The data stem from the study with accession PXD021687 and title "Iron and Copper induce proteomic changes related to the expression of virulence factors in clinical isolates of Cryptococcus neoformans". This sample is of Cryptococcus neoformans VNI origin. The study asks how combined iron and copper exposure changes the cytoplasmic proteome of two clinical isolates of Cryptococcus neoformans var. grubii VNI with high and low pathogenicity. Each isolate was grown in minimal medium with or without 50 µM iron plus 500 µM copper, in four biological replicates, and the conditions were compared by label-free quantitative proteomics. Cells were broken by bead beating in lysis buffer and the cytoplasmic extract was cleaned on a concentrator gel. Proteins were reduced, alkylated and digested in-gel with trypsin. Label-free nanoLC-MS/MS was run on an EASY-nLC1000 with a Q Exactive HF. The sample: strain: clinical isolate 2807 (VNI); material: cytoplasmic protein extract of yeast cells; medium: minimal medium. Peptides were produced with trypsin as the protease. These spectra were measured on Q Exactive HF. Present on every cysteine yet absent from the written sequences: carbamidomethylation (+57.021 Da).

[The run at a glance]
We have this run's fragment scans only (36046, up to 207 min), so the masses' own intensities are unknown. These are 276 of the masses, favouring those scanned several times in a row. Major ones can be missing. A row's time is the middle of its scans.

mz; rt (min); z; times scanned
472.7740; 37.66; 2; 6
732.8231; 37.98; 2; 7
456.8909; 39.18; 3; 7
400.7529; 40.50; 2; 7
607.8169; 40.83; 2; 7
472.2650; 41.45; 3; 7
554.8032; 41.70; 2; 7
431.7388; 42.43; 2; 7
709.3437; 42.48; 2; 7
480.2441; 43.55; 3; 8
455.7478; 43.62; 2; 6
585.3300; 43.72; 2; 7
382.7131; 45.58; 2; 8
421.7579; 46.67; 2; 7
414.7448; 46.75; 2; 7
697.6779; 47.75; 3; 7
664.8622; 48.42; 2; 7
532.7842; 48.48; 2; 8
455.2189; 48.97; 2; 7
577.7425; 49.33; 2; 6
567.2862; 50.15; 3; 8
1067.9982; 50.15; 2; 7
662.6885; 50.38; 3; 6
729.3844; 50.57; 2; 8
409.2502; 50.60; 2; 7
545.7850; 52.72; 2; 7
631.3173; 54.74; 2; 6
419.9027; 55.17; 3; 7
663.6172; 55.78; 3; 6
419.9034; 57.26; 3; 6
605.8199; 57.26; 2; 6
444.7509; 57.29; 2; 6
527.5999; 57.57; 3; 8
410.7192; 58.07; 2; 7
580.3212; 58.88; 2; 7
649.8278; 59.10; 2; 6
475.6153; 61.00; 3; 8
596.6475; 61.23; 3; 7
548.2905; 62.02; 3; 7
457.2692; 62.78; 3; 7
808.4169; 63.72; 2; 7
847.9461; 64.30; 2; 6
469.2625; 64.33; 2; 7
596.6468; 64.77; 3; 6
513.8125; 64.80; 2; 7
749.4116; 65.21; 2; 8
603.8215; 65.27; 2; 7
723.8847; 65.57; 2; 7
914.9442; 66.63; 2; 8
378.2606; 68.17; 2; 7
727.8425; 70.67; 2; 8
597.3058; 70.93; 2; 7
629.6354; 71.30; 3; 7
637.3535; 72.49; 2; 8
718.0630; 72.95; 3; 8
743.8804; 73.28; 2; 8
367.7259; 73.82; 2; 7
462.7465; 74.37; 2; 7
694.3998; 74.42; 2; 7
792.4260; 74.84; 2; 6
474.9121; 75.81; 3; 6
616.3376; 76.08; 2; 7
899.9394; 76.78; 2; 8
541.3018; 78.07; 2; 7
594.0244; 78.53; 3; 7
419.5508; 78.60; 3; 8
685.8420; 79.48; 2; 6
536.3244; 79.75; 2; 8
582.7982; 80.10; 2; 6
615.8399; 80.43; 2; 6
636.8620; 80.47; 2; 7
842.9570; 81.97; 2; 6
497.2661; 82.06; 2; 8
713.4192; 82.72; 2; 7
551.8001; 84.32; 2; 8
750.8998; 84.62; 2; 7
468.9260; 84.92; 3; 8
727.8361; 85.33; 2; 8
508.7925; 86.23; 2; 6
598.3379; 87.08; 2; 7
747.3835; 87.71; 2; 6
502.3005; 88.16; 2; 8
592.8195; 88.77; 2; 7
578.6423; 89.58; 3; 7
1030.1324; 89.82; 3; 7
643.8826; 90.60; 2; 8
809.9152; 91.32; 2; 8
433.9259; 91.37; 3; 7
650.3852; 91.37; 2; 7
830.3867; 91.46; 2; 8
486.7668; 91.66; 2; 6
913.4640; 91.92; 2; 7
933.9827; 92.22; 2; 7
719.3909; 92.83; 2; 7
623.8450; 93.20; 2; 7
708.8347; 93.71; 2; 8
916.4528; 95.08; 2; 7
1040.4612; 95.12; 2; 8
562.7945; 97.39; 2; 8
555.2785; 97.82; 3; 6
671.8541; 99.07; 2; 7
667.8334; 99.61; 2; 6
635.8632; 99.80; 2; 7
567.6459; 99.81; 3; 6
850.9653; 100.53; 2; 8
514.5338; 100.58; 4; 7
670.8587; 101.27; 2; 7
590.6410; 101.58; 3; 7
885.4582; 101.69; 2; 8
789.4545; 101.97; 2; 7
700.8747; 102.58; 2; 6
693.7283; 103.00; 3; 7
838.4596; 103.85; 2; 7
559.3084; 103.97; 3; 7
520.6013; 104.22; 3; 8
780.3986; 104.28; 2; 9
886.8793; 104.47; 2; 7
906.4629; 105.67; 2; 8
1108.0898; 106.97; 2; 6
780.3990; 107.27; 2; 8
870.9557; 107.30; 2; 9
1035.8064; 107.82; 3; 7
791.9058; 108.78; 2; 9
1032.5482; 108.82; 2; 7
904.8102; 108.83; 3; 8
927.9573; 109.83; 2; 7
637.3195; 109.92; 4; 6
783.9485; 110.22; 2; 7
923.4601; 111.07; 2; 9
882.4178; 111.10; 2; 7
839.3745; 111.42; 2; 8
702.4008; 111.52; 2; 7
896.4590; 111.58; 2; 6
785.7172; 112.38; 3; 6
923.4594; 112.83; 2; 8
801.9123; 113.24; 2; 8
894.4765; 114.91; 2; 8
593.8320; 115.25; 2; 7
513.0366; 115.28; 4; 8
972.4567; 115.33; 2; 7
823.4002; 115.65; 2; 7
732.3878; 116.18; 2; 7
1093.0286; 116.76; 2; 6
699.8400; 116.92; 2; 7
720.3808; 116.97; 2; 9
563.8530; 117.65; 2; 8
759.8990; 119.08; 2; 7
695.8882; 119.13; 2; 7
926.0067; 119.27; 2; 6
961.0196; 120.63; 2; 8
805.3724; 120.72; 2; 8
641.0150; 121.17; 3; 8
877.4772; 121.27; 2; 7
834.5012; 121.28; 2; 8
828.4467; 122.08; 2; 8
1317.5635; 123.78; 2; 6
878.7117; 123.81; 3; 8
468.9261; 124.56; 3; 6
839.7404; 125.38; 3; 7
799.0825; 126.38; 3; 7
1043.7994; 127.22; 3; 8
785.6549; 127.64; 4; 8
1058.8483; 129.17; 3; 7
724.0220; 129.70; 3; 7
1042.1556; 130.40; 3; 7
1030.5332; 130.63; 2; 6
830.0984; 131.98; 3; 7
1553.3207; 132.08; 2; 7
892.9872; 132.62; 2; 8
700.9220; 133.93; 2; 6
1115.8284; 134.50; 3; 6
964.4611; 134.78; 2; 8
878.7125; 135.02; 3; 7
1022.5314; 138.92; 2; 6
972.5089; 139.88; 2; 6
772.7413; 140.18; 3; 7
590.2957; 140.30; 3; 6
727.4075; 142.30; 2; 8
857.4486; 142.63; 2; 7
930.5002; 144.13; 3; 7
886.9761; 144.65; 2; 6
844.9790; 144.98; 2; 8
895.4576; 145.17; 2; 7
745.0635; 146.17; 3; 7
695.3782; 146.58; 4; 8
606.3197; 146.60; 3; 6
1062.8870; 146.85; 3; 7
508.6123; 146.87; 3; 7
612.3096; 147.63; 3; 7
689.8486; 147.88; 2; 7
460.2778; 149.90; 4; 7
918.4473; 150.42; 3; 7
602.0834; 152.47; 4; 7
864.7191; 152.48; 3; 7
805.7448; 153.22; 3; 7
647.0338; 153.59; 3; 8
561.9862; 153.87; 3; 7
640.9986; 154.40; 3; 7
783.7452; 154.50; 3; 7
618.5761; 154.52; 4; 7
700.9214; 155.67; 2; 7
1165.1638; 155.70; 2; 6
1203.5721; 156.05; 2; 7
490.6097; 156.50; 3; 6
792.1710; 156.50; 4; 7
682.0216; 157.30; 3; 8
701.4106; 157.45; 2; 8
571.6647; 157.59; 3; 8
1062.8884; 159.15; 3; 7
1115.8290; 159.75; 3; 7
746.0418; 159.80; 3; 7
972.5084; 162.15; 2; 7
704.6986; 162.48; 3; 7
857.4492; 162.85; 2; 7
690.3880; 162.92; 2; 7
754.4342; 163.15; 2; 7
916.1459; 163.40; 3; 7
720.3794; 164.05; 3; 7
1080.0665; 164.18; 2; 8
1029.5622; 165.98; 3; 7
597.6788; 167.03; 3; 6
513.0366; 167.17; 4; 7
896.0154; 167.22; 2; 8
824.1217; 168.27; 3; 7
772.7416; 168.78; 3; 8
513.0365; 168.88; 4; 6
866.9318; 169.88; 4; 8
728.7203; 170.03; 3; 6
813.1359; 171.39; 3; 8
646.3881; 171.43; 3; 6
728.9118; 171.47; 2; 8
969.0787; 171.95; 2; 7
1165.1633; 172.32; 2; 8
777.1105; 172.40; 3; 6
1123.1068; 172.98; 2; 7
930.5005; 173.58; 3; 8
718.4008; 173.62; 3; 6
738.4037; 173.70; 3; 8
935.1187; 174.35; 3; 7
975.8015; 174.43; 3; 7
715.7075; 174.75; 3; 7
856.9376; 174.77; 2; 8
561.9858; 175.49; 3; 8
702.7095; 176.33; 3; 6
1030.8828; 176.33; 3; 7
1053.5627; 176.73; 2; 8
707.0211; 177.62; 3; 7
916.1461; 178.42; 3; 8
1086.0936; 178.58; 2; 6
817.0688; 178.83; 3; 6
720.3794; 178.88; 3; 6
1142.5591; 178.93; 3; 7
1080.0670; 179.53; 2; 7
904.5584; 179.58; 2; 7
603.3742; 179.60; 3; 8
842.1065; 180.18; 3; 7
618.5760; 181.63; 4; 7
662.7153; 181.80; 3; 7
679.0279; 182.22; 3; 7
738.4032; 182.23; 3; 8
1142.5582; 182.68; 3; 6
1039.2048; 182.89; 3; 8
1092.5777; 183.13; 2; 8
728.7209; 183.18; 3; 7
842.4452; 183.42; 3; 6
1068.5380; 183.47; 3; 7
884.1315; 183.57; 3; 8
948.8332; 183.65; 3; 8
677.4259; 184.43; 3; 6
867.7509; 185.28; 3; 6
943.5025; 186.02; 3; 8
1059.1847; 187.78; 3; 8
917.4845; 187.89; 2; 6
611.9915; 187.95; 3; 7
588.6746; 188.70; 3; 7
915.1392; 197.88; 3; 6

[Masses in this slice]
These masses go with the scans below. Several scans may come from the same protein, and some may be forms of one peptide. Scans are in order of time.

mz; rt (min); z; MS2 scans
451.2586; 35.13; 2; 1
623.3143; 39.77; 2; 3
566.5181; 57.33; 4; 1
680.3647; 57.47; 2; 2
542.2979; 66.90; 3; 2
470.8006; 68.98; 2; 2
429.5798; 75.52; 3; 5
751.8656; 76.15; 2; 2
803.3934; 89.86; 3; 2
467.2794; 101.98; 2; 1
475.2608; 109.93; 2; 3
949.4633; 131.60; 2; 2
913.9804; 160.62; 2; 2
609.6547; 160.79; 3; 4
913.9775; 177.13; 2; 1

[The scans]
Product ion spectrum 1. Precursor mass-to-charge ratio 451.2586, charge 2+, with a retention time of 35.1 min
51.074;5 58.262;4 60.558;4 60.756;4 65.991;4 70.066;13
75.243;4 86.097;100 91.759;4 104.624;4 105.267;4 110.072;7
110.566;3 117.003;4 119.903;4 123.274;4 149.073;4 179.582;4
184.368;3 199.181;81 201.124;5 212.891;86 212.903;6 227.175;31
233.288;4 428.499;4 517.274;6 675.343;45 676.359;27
Fragment ions: no assignments
Sequence: none found

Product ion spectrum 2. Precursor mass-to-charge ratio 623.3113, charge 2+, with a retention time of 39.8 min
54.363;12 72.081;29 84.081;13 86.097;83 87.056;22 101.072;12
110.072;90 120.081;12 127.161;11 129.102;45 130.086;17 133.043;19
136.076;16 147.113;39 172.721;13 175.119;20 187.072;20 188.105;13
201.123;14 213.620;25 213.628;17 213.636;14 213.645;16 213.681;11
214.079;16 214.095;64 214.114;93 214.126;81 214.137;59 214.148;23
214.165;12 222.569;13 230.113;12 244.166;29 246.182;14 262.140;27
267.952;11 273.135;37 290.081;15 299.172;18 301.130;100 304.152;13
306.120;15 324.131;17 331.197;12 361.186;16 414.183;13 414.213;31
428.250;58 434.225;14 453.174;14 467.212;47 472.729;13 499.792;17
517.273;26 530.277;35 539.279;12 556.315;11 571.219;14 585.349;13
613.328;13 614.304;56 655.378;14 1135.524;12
Fragment ions: 147.113 y(1) +K; 262.140 y(2) +D; 434.225 y(4) +TA; 530.277 y(9)++; 187.072 b(2) +EG; 324.131 b(3) +H; 453.174 b(4) +E; 129.102 y(1)-H2O; 130.086 y(1)-NH3; 306.120 b(3)-H2O; 614.304 precursor-H2O++; 72.081 imm. V; 84.081 imm. K-NH3; 86.097 imm. L/I; 110.072 imm. H; 120.081 imm. F
Sequence: EGHEFIVTADK, leaning
From: Formate dehydrogenase (CNAG_06672, J9VNC5), if the peptide is right

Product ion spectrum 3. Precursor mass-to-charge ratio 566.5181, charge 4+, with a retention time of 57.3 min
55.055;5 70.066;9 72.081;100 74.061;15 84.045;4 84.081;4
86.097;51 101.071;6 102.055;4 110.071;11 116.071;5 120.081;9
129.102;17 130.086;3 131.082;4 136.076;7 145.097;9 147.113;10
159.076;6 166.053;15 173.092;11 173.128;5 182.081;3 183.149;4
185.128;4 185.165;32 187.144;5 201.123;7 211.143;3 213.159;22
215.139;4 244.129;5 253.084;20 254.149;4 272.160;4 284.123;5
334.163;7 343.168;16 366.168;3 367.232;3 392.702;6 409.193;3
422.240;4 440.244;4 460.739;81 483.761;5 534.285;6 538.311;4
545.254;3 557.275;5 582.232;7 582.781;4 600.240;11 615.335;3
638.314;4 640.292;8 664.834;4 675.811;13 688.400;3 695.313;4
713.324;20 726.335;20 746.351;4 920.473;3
Fragment ions: 147.113 y(1) +K; 74.061 y(1)++; 422.240 y(3) +FQ; 638.314 y(5) +SE; 582.781 y(10)++; 640.292 y(11)++ +D; 675.811 y(12)++ +A; 726.335 y(13)++ +T; 600.240 b(5); 713.324 b(6) +I; 129.102 y(1)-H2O; 130.086 y(1)-NH3; 582.232 b(5)-H2O; 695.313 b(6)-H2O; 102.055 a(1); 159.076 a(2); 145.097 internal TA-CO; 173.092 internal TA; 173.128 internal VT-CO; 185.165 internal IV-CO; 201.123 internal VT; 213.159 internal IV; 244.129 internal DK; 254.149 internal VTA-H2O; 272.160 internal VTA; 284.123 internal EGP; 70.066 imm. P; 72.081 imm. V; 84.045 imm. E-H2O; 84.081 imm. K-NH3; 86.097 imm. L/I; 101.071 imm. Q; 110.071 imm. H; 120.081 imm. F
Sequence: EGHEFIVTADKEGPDSEFQK, fairly confident
From: Formate dehydrogenase (CNAG_06672, J9VNC5)

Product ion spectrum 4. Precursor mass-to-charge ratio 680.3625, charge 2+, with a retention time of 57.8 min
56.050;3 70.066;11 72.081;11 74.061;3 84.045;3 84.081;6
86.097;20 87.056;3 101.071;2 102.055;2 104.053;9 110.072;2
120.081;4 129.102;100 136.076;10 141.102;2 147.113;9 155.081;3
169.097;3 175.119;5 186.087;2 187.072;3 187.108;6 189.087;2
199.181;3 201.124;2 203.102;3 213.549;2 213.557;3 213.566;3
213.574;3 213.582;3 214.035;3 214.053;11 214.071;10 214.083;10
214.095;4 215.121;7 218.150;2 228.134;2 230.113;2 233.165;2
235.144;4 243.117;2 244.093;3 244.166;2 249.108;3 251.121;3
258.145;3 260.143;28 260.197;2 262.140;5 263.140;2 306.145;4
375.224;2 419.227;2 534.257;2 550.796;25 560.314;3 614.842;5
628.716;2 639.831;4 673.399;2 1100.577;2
Fragment ions: 175.119 y(1) +R; 560.314 y(5); 673.399 y(6) +L; 1100.577 y(10); 550.796 y(10)++; 614.842 y(11)++ +K; 260.143 b(2) +MK; 243.117 b(2)-NH3; 70.066 imm. P; 72.081 imm. V; 74.061 imm. T; 84.081 imm. K-NH3; 86.097 imm. L/I; 87.056 imm. N; 104.053 imm. M
Sequence: MKPGSWLVNTAR, fairly confident
From: Formate dehydrogenase (CNAG_06672, J9VNC5)

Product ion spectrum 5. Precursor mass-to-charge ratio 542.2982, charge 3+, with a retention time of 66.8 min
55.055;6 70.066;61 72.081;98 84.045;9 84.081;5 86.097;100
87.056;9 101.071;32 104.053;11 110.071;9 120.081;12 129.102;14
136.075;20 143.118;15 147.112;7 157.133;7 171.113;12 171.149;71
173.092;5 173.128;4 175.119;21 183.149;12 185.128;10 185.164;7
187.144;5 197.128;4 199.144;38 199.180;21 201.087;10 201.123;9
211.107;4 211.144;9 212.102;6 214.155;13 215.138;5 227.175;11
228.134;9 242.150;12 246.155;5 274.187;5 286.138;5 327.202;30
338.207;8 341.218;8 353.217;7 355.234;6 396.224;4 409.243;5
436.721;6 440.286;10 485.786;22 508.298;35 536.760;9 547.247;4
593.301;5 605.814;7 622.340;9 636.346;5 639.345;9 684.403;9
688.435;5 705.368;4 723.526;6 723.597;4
Fragment ions: 175.119 y(1) +R; 274.187 y(2) +V; 508.298 y(4) +PH; 622.340 y(5) +N; 436.721 y(7)++ +SY; 536.760 y(9)++ +AE; 593.301 y(10)++ +L; 199.144 b(2) +VV; 327.202 b(3) +Q; 440.286 b(4) +L; 171.149 a(2); 157.133 internal LA-CO; 173.092 internal AE-CO; 185.128 internal LA; 199.180 internal LL-CO; 201.087 internal AE; 212.102 internal NP; 214.155 internal QL-CO; 227.175 internal LL; 228.134 internal VQ; 242.150 internal QL; 341.218 internal VQL; 355.234 internal QLL; 70.066 imm. P; 72.081 imm. V; 84.045 imm. E-H2O; 86.097 imm. L/I; 87.056 imm. N; 101.071 imm. Q; 110.071 imm. H; 136.075 imm. Y
Sequence: VVQLLAESYNPHVR, confident
From: 26S proteasome regulatory subunit RPN2 (CNAG_06175, J9VVD8)

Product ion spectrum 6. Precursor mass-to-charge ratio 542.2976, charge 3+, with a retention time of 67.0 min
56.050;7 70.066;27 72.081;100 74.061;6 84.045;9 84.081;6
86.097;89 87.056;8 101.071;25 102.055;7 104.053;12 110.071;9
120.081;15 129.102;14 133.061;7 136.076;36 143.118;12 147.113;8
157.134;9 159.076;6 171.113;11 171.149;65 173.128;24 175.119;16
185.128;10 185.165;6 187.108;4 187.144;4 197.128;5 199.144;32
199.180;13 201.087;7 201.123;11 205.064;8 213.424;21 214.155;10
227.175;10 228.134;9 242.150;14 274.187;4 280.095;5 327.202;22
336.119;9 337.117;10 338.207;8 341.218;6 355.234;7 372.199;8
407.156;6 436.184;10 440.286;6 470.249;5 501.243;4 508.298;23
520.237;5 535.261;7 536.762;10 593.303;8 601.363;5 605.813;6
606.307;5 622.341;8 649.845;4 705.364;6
Same precursor as scan 5 and at about the same time. The peaks in common include scan 5's b(3), b(4), y(1), y(2), y(4), y(5), y(9)++ and y(10)++.
Fragment ions: 175.119 y(1) +R; 274.187 y(2) +V; 508.298 y(4) +PH; 622.341 y(5) +N; 501.243 y(8)++ +ESY; 536.762 y(9)++ +A; 593.303 y(10)++ +L; 649.845 y(11)++ +L; 199.144 b(2) +VV; 327.202 b(3) +Q; 440.286 b(4) +L; 705.364 y(12)-NH3++; 171.149 a(2); 157.134 internal LA-CO; 185.128 internal LA; 199.180 internal LL-CO; 201.087 internal AE; 214.155 internal QL-CO; 227.175 internal LL; 228.134 internal VQ; 242.150 internal QL; 341.218 internal VQL; 355.234 internal QLL; 70.066 imm. P; 72.081 imm. V; 84.045 imm. E-H2O; 86.097 imm. L/I; 87.056 imm. N; 101.071 imm. Q; 102.055 imm. E; 110.071 imm. H; 136.076 imm. Y
Sequence: VVQLLAESYNPHVR, confident
From: 26S proteasome regulatory subunit RPN2 (CNAG_06175, J9VVD8)

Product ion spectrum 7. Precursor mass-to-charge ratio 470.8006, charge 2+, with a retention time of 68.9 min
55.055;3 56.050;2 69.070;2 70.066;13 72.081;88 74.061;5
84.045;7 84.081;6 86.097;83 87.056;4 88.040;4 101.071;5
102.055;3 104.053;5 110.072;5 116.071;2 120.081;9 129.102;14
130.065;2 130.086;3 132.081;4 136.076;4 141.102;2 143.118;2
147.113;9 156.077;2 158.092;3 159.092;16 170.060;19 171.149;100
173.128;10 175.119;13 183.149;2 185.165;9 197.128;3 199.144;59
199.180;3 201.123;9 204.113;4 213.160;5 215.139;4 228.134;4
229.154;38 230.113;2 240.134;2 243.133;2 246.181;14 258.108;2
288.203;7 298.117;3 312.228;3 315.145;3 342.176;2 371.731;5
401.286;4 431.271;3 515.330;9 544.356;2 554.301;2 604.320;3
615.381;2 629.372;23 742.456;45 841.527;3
Fragment ions: 175.119 y(1) +R; 288.203 y(2) +L; 401.286 y(3) +I; 515.330 y(4) +N; 629.372 y(5) +N; 742.456 y(6) +L; 371.731 y(6)++; 841.527 y(7) +V; 199.144 b(2) +VV; 312.228 b(3) +L; 158.092 y(1)-NH3; 171.149 a(2); 185.165 internal VL-CO; 213.160 internal VL; 228.134 internal LN; 342.176 internal LNN; 72.081 imm. V; 86.097 imm. L/I; 87.056 imm. N
Sequence: VVLNNILR, confident
From: 26S proteasome regulatory subunit RPN2 (CNAG_06175, J9VVD8)

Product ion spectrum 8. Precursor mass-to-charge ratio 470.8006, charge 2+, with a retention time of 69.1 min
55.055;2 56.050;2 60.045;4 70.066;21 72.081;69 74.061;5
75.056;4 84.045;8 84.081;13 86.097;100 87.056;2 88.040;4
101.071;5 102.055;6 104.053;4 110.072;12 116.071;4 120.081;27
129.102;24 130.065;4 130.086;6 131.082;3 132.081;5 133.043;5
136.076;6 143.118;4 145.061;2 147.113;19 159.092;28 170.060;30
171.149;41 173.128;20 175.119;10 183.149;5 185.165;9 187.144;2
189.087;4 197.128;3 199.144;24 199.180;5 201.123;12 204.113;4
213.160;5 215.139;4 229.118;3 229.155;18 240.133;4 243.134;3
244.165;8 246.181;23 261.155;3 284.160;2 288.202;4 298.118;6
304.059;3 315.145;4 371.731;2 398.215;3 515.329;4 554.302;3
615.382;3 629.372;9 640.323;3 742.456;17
Same precursor as scan 7 and at about the same time. The peaks in common include scan 7's b(2), y(1), y(2), y(4), y(5), y(6) and y(6)++.
Fragment ions: 175.119 y(1) +R; 288.202 y(2) +L; 515.329 y(4) +NI; 629.372 y(5) +N; 742.456 y(6) +L; 371.731 y(6)++; 199.144 b(2) +VV; 171.149 a(2); 72.081 imm. V; 86.097 imm. L/I; 87.056 imm. N
Sequence: VVLNNILR, confident
From: 26S proteasome regulatory subunit RPN2 (CNAG_06175, J9VVD8)

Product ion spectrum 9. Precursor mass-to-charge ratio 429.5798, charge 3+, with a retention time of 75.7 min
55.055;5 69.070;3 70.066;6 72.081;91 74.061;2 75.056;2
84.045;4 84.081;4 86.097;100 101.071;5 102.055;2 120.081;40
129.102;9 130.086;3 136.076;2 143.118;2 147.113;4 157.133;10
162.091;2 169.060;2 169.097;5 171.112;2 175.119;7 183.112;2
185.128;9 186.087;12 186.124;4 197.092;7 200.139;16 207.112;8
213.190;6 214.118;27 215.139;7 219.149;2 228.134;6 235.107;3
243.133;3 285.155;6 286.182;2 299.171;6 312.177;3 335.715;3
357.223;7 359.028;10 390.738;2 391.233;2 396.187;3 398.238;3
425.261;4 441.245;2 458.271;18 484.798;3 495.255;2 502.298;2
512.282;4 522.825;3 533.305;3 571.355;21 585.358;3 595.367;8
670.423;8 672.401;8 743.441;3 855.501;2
Fragment ions: 175.119 y(1) +R; 312.177 y(2) +H; 425.261 y(3) +I; 595.367 y(5) +GL; 235.107 b(2) +FS; 207.112 a(2); 74.061 imm. T; 86.097 imm. L/I; 120.081 imm. F
Sequence: FSTTAALGLIHR, fairly confident
From: 26S proteasome regulatory subunit RPN2 (CNAG_06175, J9VVD8)

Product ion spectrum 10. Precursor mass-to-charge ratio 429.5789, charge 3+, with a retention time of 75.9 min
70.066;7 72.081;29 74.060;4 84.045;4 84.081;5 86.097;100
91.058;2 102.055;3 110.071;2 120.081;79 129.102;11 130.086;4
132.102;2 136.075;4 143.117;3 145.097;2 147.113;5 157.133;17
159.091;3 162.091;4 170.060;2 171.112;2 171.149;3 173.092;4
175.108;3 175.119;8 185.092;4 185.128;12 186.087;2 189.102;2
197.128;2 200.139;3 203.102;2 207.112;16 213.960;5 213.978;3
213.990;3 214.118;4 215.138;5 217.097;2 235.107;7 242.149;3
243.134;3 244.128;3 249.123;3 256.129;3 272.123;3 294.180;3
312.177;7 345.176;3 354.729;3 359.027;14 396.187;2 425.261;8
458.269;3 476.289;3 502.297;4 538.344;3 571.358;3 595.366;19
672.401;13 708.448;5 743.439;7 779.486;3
The same precursor as scan 9 and at about the same time. Shared peaks include scan 9's b(2), y(1), y(2), y(3) and y(5).
Fragment ions: 175.119 y(1) +R; 312.177 y(2) +H; 425.261 y(3) +I; 538.344 y(4) +L; 595.366 y(5) +G; 708.448 y(6) +L; 354.729 y(6)++; 779.486 y(7) +A; 476.289 y(9)++ +TA; 235.107 b(2) +FS; 217.097 b(2)-H2O; 207.112 a(2); 143.117 internal LG-CO; 145.097 internal TA-CO; 157.133 internal AL-CO; 171.112 internal LG; 173.092 internal TA; 175.108 internal TT-CO; 185.092 internal TT-H2O; 185.128 internal AL; 203.102 internal TT; 242.149 internal ALG; 244.128 internal TAA; 345.176 internal TTAA; 74.060 imm. T; 86.097 imm. L/I; 110.071 imm. H; 120.081 imm. F
Sequence: FSTTAALGLIHR, confident
From: 26S proteasome regulatory subunit RPN2 (CNAG_06175, J9VVD8)

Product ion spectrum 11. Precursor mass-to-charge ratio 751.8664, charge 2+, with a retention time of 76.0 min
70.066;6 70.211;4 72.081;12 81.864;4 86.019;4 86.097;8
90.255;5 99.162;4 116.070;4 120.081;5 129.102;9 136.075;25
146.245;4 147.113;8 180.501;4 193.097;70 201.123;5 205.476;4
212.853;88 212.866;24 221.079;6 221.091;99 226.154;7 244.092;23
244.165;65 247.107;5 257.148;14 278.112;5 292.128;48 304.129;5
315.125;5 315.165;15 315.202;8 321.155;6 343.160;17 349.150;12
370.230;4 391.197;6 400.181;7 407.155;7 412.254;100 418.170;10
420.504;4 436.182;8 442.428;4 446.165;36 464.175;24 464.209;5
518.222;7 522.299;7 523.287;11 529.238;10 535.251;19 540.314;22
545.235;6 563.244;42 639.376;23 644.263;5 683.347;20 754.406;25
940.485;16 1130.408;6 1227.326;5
Fragment ions: 147.113 y(1) +K; 244.165 y(2) +P; 315.202 y(3) +A; 412.254 y(4) +P; 540.314 y(5) +Q; 639.376 y(6) +V; 754.406 y(7) +D; 940.485 y(8) +W; 221.091 b(2) +GY; 292.128 b(3) +A; 349.150 b(4) +G; 464.175 b(5) +D; 563.244 b(6) +V; 129.102 y(1)-H2O; 226.154 y(2)-H2O; 523.287 y(5)-NH3; 446.165 b(5)-H2O; 545.235 b(6)-H2O; 193.097 a(2); 321.155 a(4); 436.182 a(5); 535.251 a(6); 244.092 internal AGD; 343.160 internal DVQ; 407.155 internal YAGD; 529.238 internal WDVQ; 70.066 imm. P; 72.081 imm. V; 136.075 imm. Y
Sequence: GYAGDVWDVQPAPK, confident
From: Formate dehydrogenase (CNAG_06672, J9VNC5)

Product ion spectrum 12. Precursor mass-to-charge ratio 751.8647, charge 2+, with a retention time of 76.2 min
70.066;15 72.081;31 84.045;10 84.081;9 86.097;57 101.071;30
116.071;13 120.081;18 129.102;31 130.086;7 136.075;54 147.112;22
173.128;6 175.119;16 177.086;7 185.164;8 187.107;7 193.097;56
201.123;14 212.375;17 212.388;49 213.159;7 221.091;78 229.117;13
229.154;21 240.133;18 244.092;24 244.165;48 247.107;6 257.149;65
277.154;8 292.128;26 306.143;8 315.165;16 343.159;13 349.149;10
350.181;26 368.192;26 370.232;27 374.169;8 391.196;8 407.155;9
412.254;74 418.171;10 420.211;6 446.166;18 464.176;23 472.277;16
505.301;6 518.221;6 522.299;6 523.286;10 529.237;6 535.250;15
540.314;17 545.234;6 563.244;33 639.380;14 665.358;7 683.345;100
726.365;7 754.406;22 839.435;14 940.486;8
Same precursor as scan 11 and at about the same time. Recurring here: scan 11's b(6), y(1), y(2), y(4), y(5), y(6), y(7) and y(8).
Fragment ions: 147.112 y(1) +K; 244.165 y(2) +P; 412.254 y(4) +PA; 540.314 y(5) +Q; 639.380 y(6) +V; 754.406 y(7) +D; 940.486 y(8) +W; 221.091 b(2) +GY; 292.128 b(3) +A; 349.149 b(4) +G; 464.176 b(5) +D; 563.244 b(6) +V; 129.102 y(1)-H2O; 130.086 y(1)-NH3; 523.286 y(5)-NH3; 446.166 b(5)-H2O; 545.234 b(6)-H2O; 193.097 a(2); 535.250 a(6); 244.092 internal AGD; 343.159 internal DVQ; 407.155 internal YAGD; 529.237 internal WDVQ; 70.066 imm. P; 72.081 imm. V; 84.045 imm. Q-NH3; 84.081 imm. K-NH3; 101.071 imm. Q; 136.075 imm. Y
Sequence: GYAGDVWDVQPAPK, confident
From: Formate dehydrogenase (CNAG_06672, J9VNC5)

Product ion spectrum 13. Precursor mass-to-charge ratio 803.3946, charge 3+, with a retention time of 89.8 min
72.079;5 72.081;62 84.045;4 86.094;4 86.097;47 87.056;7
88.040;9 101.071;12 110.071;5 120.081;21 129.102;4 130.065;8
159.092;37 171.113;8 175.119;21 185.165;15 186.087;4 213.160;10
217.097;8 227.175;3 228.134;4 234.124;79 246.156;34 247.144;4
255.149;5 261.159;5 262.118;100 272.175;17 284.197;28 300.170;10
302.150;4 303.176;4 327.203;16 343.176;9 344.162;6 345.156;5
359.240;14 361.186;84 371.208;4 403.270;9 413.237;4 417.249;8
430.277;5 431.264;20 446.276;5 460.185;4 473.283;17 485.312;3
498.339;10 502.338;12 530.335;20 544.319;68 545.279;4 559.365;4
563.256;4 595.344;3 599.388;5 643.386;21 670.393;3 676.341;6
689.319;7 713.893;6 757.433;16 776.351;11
Fragment ions: 175.119 y(1) +R; 246.156 y(2) +A; 359.240 y(3) +I; 473.283 y(4) +N; 544.319 y(5) +A; 643.386 y(6) +V; 757.433 y(7) +N; 262.118 b(2) +NF; 361.186 b(3) +V; 343.176 b(3)-H2O; 344.162 b(3)-NH3; 87.056 a(1); 234.124 a(2); 171.113 internal VA; 186.087 internal AN; 228.134 internal NI; 247.144 internal FV; 563.256 internal PAHEQ; 676.341 internal PAHEQI; 72.081 imm. V; 84.045 imm. E-H2O; 86.097 imm. L/I; 88.040 imm. D; 101.071 imm. Q; 110.071 imm. H; 120.081 imm. F; 159.092 imm. W
Sequence: NFVPAHEQIQADDWNVANIAR, fairly confident
From: Formate dehydrogenase (CNAG_06672, J9VNC5)

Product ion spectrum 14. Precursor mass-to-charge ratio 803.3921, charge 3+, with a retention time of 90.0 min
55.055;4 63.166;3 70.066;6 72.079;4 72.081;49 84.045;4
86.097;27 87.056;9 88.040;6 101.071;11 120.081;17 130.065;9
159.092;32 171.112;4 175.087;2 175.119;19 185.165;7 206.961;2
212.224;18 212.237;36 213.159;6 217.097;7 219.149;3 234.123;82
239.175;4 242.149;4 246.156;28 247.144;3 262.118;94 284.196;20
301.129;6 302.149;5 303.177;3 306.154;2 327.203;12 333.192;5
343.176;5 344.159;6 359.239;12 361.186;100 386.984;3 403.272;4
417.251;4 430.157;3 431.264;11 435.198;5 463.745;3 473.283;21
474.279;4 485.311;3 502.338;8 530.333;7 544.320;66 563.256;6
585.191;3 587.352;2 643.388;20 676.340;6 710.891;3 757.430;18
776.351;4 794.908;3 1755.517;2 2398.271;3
The same precursor as scan 13 and at about the same time. Shared peaks include that scan's b(3), y(1), y(2), y(3), y(4), y(5), y(6) and y(7).
Fragment ions: 175.119 y(1) +R; 246.156 y(2) +A; 359.239 y(3) +I; 473.283 y(4) +N; 544.320 y(5) +A; 643.388 y(6) +V; 757.430 y(7) +N; 262.118 b(2) +NF; 361.186 b(3) +V; 463.745 y(8)-NH3++; 343.176 b(3)-H2O; 344.159 b(3)-NH3; 87.056 a(1); 234.123 a(2); 333.192 a(3); 171.112 internal VA; 219.149 internal FV-CO; 242.149 internal QI; 247.144 internal FV; 301.129 internal WN; 306.154 internal PAH; 430.157 internal QADD; 435.198 internal PAHE; 563.256 internal PAHEQ; 676.340 internal PAHEQI; 70.066 imm. P; 72.081 imm. V; 84.045 imm. E-H2O; 86.097 imm. L/I; 88.040 imm. D; 101.071 imm. Q; 120.081 imm. F; 159.092 imm. W
Sequence: NFVPAHEQIQADDWNVANIAR, fairly confident
From: Formate dehydrogenase (CNAG_06672, J9VNC5)

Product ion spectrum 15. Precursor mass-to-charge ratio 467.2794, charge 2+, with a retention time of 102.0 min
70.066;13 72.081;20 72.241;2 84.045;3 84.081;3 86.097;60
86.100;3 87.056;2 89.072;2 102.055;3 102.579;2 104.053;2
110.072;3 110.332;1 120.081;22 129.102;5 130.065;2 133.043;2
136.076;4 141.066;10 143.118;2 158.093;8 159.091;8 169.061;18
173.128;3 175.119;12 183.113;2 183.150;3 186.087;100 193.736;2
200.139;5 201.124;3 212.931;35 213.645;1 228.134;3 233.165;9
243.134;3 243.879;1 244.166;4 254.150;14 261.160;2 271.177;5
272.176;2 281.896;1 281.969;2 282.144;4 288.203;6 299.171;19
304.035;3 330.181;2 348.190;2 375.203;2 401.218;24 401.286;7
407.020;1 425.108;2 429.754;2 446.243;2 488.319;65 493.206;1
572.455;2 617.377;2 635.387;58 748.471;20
Fragment ions: 175.119 y(1) +R; 288.203 y(2) +L; 401.286 y(3) +L; 488.319 y(4) +S; 635.387 y(5) +F; 748.471 y(6) +L; 186.087 b(2) +AN; 299.171 b(3) +L; 446.243 b(4) +F; 617.377 y(5)-H2O; 169.061 b(2)-NH3; 282.144 b(3)-NH3; 158.093 a(2); 271.177 a(3); 173.128 internal SL-CO; 183.113 internal SL-H2O; 200.139 internal NL-CO; 201.124 internal SL; 228.134 internal NL; 233.165 internal LF-CO; 261.160 internal LF; 330.181 internal LFS-H2O; 348.190 internal LFS; 375.203 internal NLF; 86.097 imm. L/I; 87.056 imm. N; 120.081 imm. F
Sequence: ANLFSLLR, confident
From: 26S proteasome regulatory subunit RPN2 (CNAG_06175, J9VVD8)

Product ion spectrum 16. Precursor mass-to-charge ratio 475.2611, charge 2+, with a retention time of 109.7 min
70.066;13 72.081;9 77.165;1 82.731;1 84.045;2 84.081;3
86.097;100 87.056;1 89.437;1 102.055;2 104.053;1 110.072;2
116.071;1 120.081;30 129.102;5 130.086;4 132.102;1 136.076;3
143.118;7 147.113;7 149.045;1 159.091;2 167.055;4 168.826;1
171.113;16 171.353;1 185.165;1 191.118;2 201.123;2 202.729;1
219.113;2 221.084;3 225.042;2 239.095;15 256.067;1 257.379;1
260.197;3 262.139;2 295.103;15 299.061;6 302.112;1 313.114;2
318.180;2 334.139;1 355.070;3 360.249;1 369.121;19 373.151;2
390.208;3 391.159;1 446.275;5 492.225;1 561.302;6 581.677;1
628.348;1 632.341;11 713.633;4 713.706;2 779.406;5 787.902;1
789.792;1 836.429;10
Fragment ions: 147.113 y(1) +K; 260.197 y(2) +L; 446.275 y(3) +W; 561.302 y(4) +D; 632.341 y(5) +A; 779.406 y(6) +F; 390.208 y(6)++; 836.429 y(7) +G; 171.113 b(2) +LG; 318.180 b(3) +F; 129.102 y(1)-H2O; 130.086 y(1)-NH3; 143.118 a(2); 191.118 internal FA-CO; 219.113 internal FA; 302.112 internal DW; 334.139 internal FAD; 373.151 internal ADW; 391.159 internal GFAD; 84.081 imm. K-NH3; 86.097 imm. L/I; 120.081 imm. F; 159.091 imm. W
Sequence: LGFADWLK, confident
From: Formate dehydrogenase (CNAG_06672, J9VNC5)

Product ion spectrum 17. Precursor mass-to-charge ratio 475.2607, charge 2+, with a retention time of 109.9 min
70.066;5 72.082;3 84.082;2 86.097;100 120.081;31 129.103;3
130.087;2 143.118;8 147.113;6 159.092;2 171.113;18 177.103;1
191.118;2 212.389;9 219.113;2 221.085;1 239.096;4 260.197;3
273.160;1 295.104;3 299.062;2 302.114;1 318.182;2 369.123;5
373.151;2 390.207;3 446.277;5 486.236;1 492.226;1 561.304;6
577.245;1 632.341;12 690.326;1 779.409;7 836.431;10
Same precursor as scan 16 and at about the same time. The peaks in common include that scan's y(1), y(2), y(3), y(4), y(5), y(6), y(6)++ and y(7).
Fragment ions: 147.113 y(1) +K; 260.197 y(2) +L; 446.277 y(3) +W; 561.304 y(4) +D; 632.341 y(5) +A; 779.409 y(6) +F; 390.207 y(6)++; 836.431 y(7) +G; 171.113 b(2) +LG; 318.182 b(3) +F; 690.326 b(6) +ADW; 129.103 y(1)-H2O; 130.087 y(1)-NH3; 486.236 b(5)-H2O; 143.118 a(2); 191.118 internal FA-CO; 219.113 internal FA; 302.114 internal DW; 373.151 internal ADW; 84.082 imm. K-NH3; 86.097 imm. L/I; 120.081 imm. F; 159.092 imm. W
Sequence: LGFADWLK, confident
From: Formate dehydrogenase (CNAG_06672, J9VNC5)

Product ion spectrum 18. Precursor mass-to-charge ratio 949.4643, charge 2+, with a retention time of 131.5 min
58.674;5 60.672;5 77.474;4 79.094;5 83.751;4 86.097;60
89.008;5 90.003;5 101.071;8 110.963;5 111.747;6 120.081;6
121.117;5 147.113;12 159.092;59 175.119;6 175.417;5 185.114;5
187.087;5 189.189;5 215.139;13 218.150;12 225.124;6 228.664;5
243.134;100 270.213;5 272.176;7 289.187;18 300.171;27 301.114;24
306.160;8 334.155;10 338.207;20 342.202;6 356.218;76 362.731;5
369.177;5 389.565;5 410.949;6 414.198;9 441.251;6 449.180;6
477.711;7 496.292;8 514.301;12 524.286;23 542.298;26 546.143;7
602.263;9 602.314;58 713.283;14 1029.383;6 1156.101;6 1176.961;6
Fragment ions: 147.113 y(1) +K; 218.150 y(2) +A; 289.187 y(3) +A; 602.314 y(6) +PSE; 243.134 b(2) +EL; 356.218 b(3) +L; 542.298 b(4) +W; 225.124 b(2)-H2O; 338.207 b(3)-H2O; 524.286 b(4)-H2O; 215.139 a(2); 514.301 a(4); 272.176 internal LW-CO; 300.171 internal LW; 306.160 internal WF-CO; 334.155 internal WF; 449.180 internal WFD; 86.097 imm. L/I; 120.081 imm. F; 159.092 imm. W
Sequence: ELLWFDYTDLPSEAAK, fairly confident
From: Formate dehydrogenase (CNAG_06672, J9VNC5)

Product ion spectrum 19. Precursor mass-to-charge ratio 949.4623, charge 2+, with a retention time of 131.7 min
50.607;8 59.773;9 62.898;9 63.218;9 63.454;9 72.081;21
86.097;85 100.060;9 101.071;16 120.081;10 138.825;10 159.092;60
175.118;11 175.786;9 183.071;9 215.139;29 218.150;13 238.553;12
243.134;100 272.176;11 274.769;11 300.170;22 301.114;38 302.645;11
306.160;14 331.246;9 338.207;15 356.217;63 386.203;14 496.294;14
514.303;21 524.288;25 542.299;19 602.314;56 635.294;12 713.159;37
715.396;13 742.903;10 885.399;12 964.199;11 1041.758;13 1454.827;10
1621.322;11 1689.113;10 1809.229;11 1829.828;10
Same precursor as scan 18 and at about the same time. Recurring here: that scan's b(2), b(3), b(4), y(2) and y(6).
Fragment ions: 218.150 y(2) +AK; 602.314 y(6); 715.396 y(7) +L; 243.134 b(2) +EL; 356.217 b(3) +L; 542.299 b(4) +W; 338.207 b(3)-H2O; 524.288 b(4)-H2O; 215.139 a(2); 514.303 a(4); 272.176 internal LW-CO; 300.170 internal LW; 86.097 imm. L/I; 120.081 imm. F; 159.092 imm. W
Sequence: ELLWFDYTDLPSEAAK, fairly confident
From: Formate dehydrogenase (CNAG_06672, J9VNC5)

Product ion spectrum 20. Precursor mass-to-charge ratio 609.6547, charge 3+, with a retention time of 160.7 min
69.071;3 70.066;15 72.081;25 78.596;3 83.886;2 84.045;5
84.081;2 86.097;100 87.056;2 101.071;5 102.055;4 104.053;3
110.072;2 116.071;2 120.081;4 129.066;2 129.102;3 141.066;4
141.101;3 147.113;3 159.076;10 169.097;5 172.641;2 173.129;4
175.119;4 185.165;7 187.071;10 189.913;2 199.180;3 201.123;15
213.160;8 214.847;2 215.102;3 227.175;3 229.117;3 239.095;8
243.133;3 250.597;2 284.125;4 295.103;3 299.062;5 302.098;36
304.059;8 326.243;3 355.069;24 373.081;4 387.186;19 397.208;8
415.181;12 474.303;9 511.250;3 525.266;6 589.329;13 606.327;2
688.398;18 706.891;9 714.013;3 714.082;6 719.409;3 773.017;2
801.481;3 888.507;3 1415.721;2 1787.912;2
Fragment ions: 175.119 y(1) +R; 474.303 y(4) +SVL; 589.329 y(5) +D; 688.398 y(6) +V; 801.481 y(7) +I; 888.507 y(8) +S; 706.891 y(13)++; 187.071 b(2) +GE; 302.098 b(3) +D; 415.181 b(4) +I; 159.076 a(2); 387.186 a(4); 141.101 internal PA-CO; 169.097 internal PA; 173.129 internal SI-CO; 185.165 internal IV-CO; 201.123 internal SI; 213.160 internal IV; 215.102 internal VD; 229.117 internal DI; 284.125 internal PAD; 397.208 internal DIPA; 525.266 internal PADLQ; 70.066 imm. P; 72.081 imm. V; 84.045 imm. E-H2O; 86.097 imm. L/I; 101.071 imm. Q; 102.055 imm. E
Sequence: GEDIPADLQSIVDSVLR, confident
From: 26S proteasome regulatory subunit RPN2 (CNAG_06175, J9VVD8)

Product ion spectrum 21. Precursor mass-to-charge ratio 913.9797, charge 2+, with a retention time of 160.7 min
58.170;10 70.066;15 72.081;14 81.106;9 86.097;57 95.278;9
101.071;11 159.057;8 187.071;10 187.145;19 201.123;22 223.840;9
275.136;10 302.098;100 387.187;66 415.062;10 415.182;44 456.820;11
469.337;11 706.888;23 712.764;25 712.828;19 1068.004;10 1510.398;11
The same neutral mass as scan 20, at another charge and at about the same time. Shared peaks include scan 20's b(2), b(3), b(4) and y(13)++.
Fragment ions: 706.888 y(13)++; 187.071 b(2) +GE; 302.098 b(3) +D; 415.182 b(4) +I; 387.187 a(4); 201.123 internal SI; 70.066 imm. P; 72.081 imm. V; 86.097 imm. L/I; 101.071 imm. Q
Sequence: GEDIPADLQSIVDSVLR, tentative
From: 26S proteasome regulatory subunit RPN2 (CNAG_06175, J9VVD8), if the peptide is right

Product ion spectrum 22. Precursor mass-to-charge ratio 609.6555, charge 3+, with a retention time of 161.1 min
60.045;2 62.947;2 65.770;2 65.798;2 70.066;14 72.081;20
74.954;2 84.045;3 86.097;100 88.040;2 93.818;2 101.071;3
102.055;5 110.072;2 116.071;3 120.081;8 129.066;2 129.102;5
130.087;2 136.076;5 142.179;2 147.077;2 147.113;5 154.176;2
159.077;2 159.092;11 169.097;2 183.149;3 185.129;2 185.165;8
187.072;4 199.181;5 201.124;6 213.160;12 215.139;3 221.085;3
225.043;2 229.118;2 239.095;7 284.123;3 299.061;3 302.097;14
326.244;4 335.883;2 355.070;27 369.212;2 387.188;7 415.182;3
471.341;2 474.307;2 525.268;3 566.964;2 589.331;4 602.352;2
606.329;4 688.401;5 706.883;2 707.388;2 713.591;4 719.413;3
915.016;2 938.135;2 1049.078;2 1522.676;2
Same precursor as scan 20 and at about the same time. The peaks in common include that scan's b(2), b(3), b(4), y(4), y(5), y(6) and y(13)++.
Fragment ions: 474.307 y(4); 589.331 y(5) +D; 688.401 y(6) +V; 706.883 y(13)++; 187.072 b(2) +GE; 302.097 b(3) +D; 415.182 b(4) +I; 159.077 a(2); 387.188 a(4); 169.097 internal PA; 185.165 internal IV-CO; 201.124 internal SI; 213.160 internal IV; 229.118 internal DI; 284.123 internal PAD; 525.268 internal PADLQ; 60.045 imm. S; 70.066 imm. P; 72.081 imm. V; 84.045 imm. E-H2O; 86.097 imm. L/I; 88.040 imm. D; 101.071 imm. Q; 102.055 imm. E; 707.388 y(13)++ isotope
Sequence: GEDIPADLQSIVDSVLR, fairly confident
From: 26S proteasome regulatory subunit RPN2 (CNAG_06175, J9VVD8)

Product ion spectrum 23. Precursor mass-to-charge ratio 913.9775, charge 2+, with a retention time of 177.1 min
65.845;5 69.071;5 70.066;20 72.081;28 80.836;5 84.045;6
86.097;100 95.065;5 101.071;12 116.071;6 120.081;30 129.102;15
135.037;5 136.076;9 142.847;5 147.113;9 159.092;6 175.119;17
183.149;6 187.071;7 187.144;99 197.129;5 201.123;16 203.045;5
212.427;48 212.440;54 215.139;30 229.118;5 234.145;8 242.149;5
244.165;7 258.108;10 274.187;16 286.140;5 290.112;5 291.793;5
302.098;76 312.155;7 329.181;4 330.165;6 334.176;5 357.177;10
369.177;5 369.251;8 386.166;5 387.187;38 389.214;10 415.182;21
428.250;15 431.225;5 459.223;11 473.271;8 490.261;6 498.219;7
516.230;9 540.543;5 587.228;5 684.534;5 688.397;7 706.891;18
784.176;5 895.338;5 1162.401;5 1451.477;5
Same neutral mass as scan 20, at another charge, but 16 min later. Shared peaks include scan 20's b(2), b(3), b(4), y(1), y(6) and y(13)++.
Fragment ions: 175.119 y(1) +R; 688.397 y(6); 706.891 y(13)++; 187.071 b(2) +GE; 302.098 b(3) +D; 415.182 b(4) +I; 387.187 a(4); 329.181 internal LQS; 357.177 internal DLQ; 428.250 internal QSIV; 70.066 imm. P; 72.081 imm. V; 84.045 imm. E-H2O; 86.097 imm. L/I; 101.071 imm. Q
Sequence: GEDIPADLQSIVDSVLR, fairly confident
From: 26S proteasome regulatory subunit RPN2 (CNAG_06175, J9VVD8)

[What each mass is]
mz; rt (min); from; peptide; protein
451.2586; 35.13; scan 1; unknown; -
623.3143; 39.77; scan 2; EGHEFIVTADK (uncertain); Formate dehydrogenase (J9VNC5), if the peptide is right
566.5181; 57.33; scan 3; EGHEFIVTADKEGPDSEFQK; Formate dehydrogenase (J9VNC5)
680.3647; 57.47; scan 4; MKPGSWLVNTAR; Formate dehydrogenase (J9VNC5)
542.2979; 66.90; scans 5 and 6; VVQLLAESYNPHVR; 26S proteasome regulatory subunit RPN2 (J9VVD8)
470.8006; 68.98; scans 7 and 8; VVLNNILR; 26S proteasome regulatory subunit RPN2 (J9VVD8)
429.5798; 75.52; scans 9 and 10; FSTTAALGLIHR; 26S proteasome regulatory subunit RPN2 (J9VVD8)
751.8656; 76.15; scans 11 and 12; GYAGDVWDVQPAPK; Formate dehydrogenase (J9VNC5)
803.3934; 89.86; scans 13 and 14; NFVPAHEQIQADDWNVANIAR; Formate dehydrogenase (J9VNC5)
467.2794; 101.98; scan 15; ANLFSLLR; 26S proteasome regulatory subunit RPN2 (J9VVD8)
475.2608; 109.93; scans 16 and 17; LGFADWLK; Formate dehydrogenase (J9VNC5)
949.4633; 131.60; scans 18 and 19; ELLWFDYTDLPSEAAK; Formate dehydrogenase (J9VNC5)
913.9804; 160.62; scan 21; GEDIPADLQSIVDSVLR (uncertain); 26S proteasome regulatory subunit RPN2 (J9VVD8), if the peptide is right
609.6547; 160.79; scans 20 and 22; GEDIPADLQSIVDSVLR; 26S proteasome regulatory subunit RPN2 (J9VVD8)
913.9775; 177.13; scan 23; GEDIPADLQSIVDSVLR; 26S proteasome regulatory subunit RPN2 (J9VVD8)

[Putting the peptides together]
- Scans 3, 4, 11, 12, 13, 14, 16, 17, 18 and 19: 6 peptides of Formate dehydrogenase (CNAG_06672, J9VNC5). These scans cover residues 29-36, 38-57, 136-156, 189-204, 246-257 and 277-290 of its 373 residues. Scan 2 may belong here too.
- Scans 5, 6, 7, 8, 9, 10, 15, 20, 22 and 23: 5 peptides of 26S proteasome regulatory subunit RPN2 (CNAG_06175, J9VVD8). These scans cover residues 124-140, 214-221, 305-312, 386-397 and 619-632 of its 1005 residues. Scan 21 may belong here too.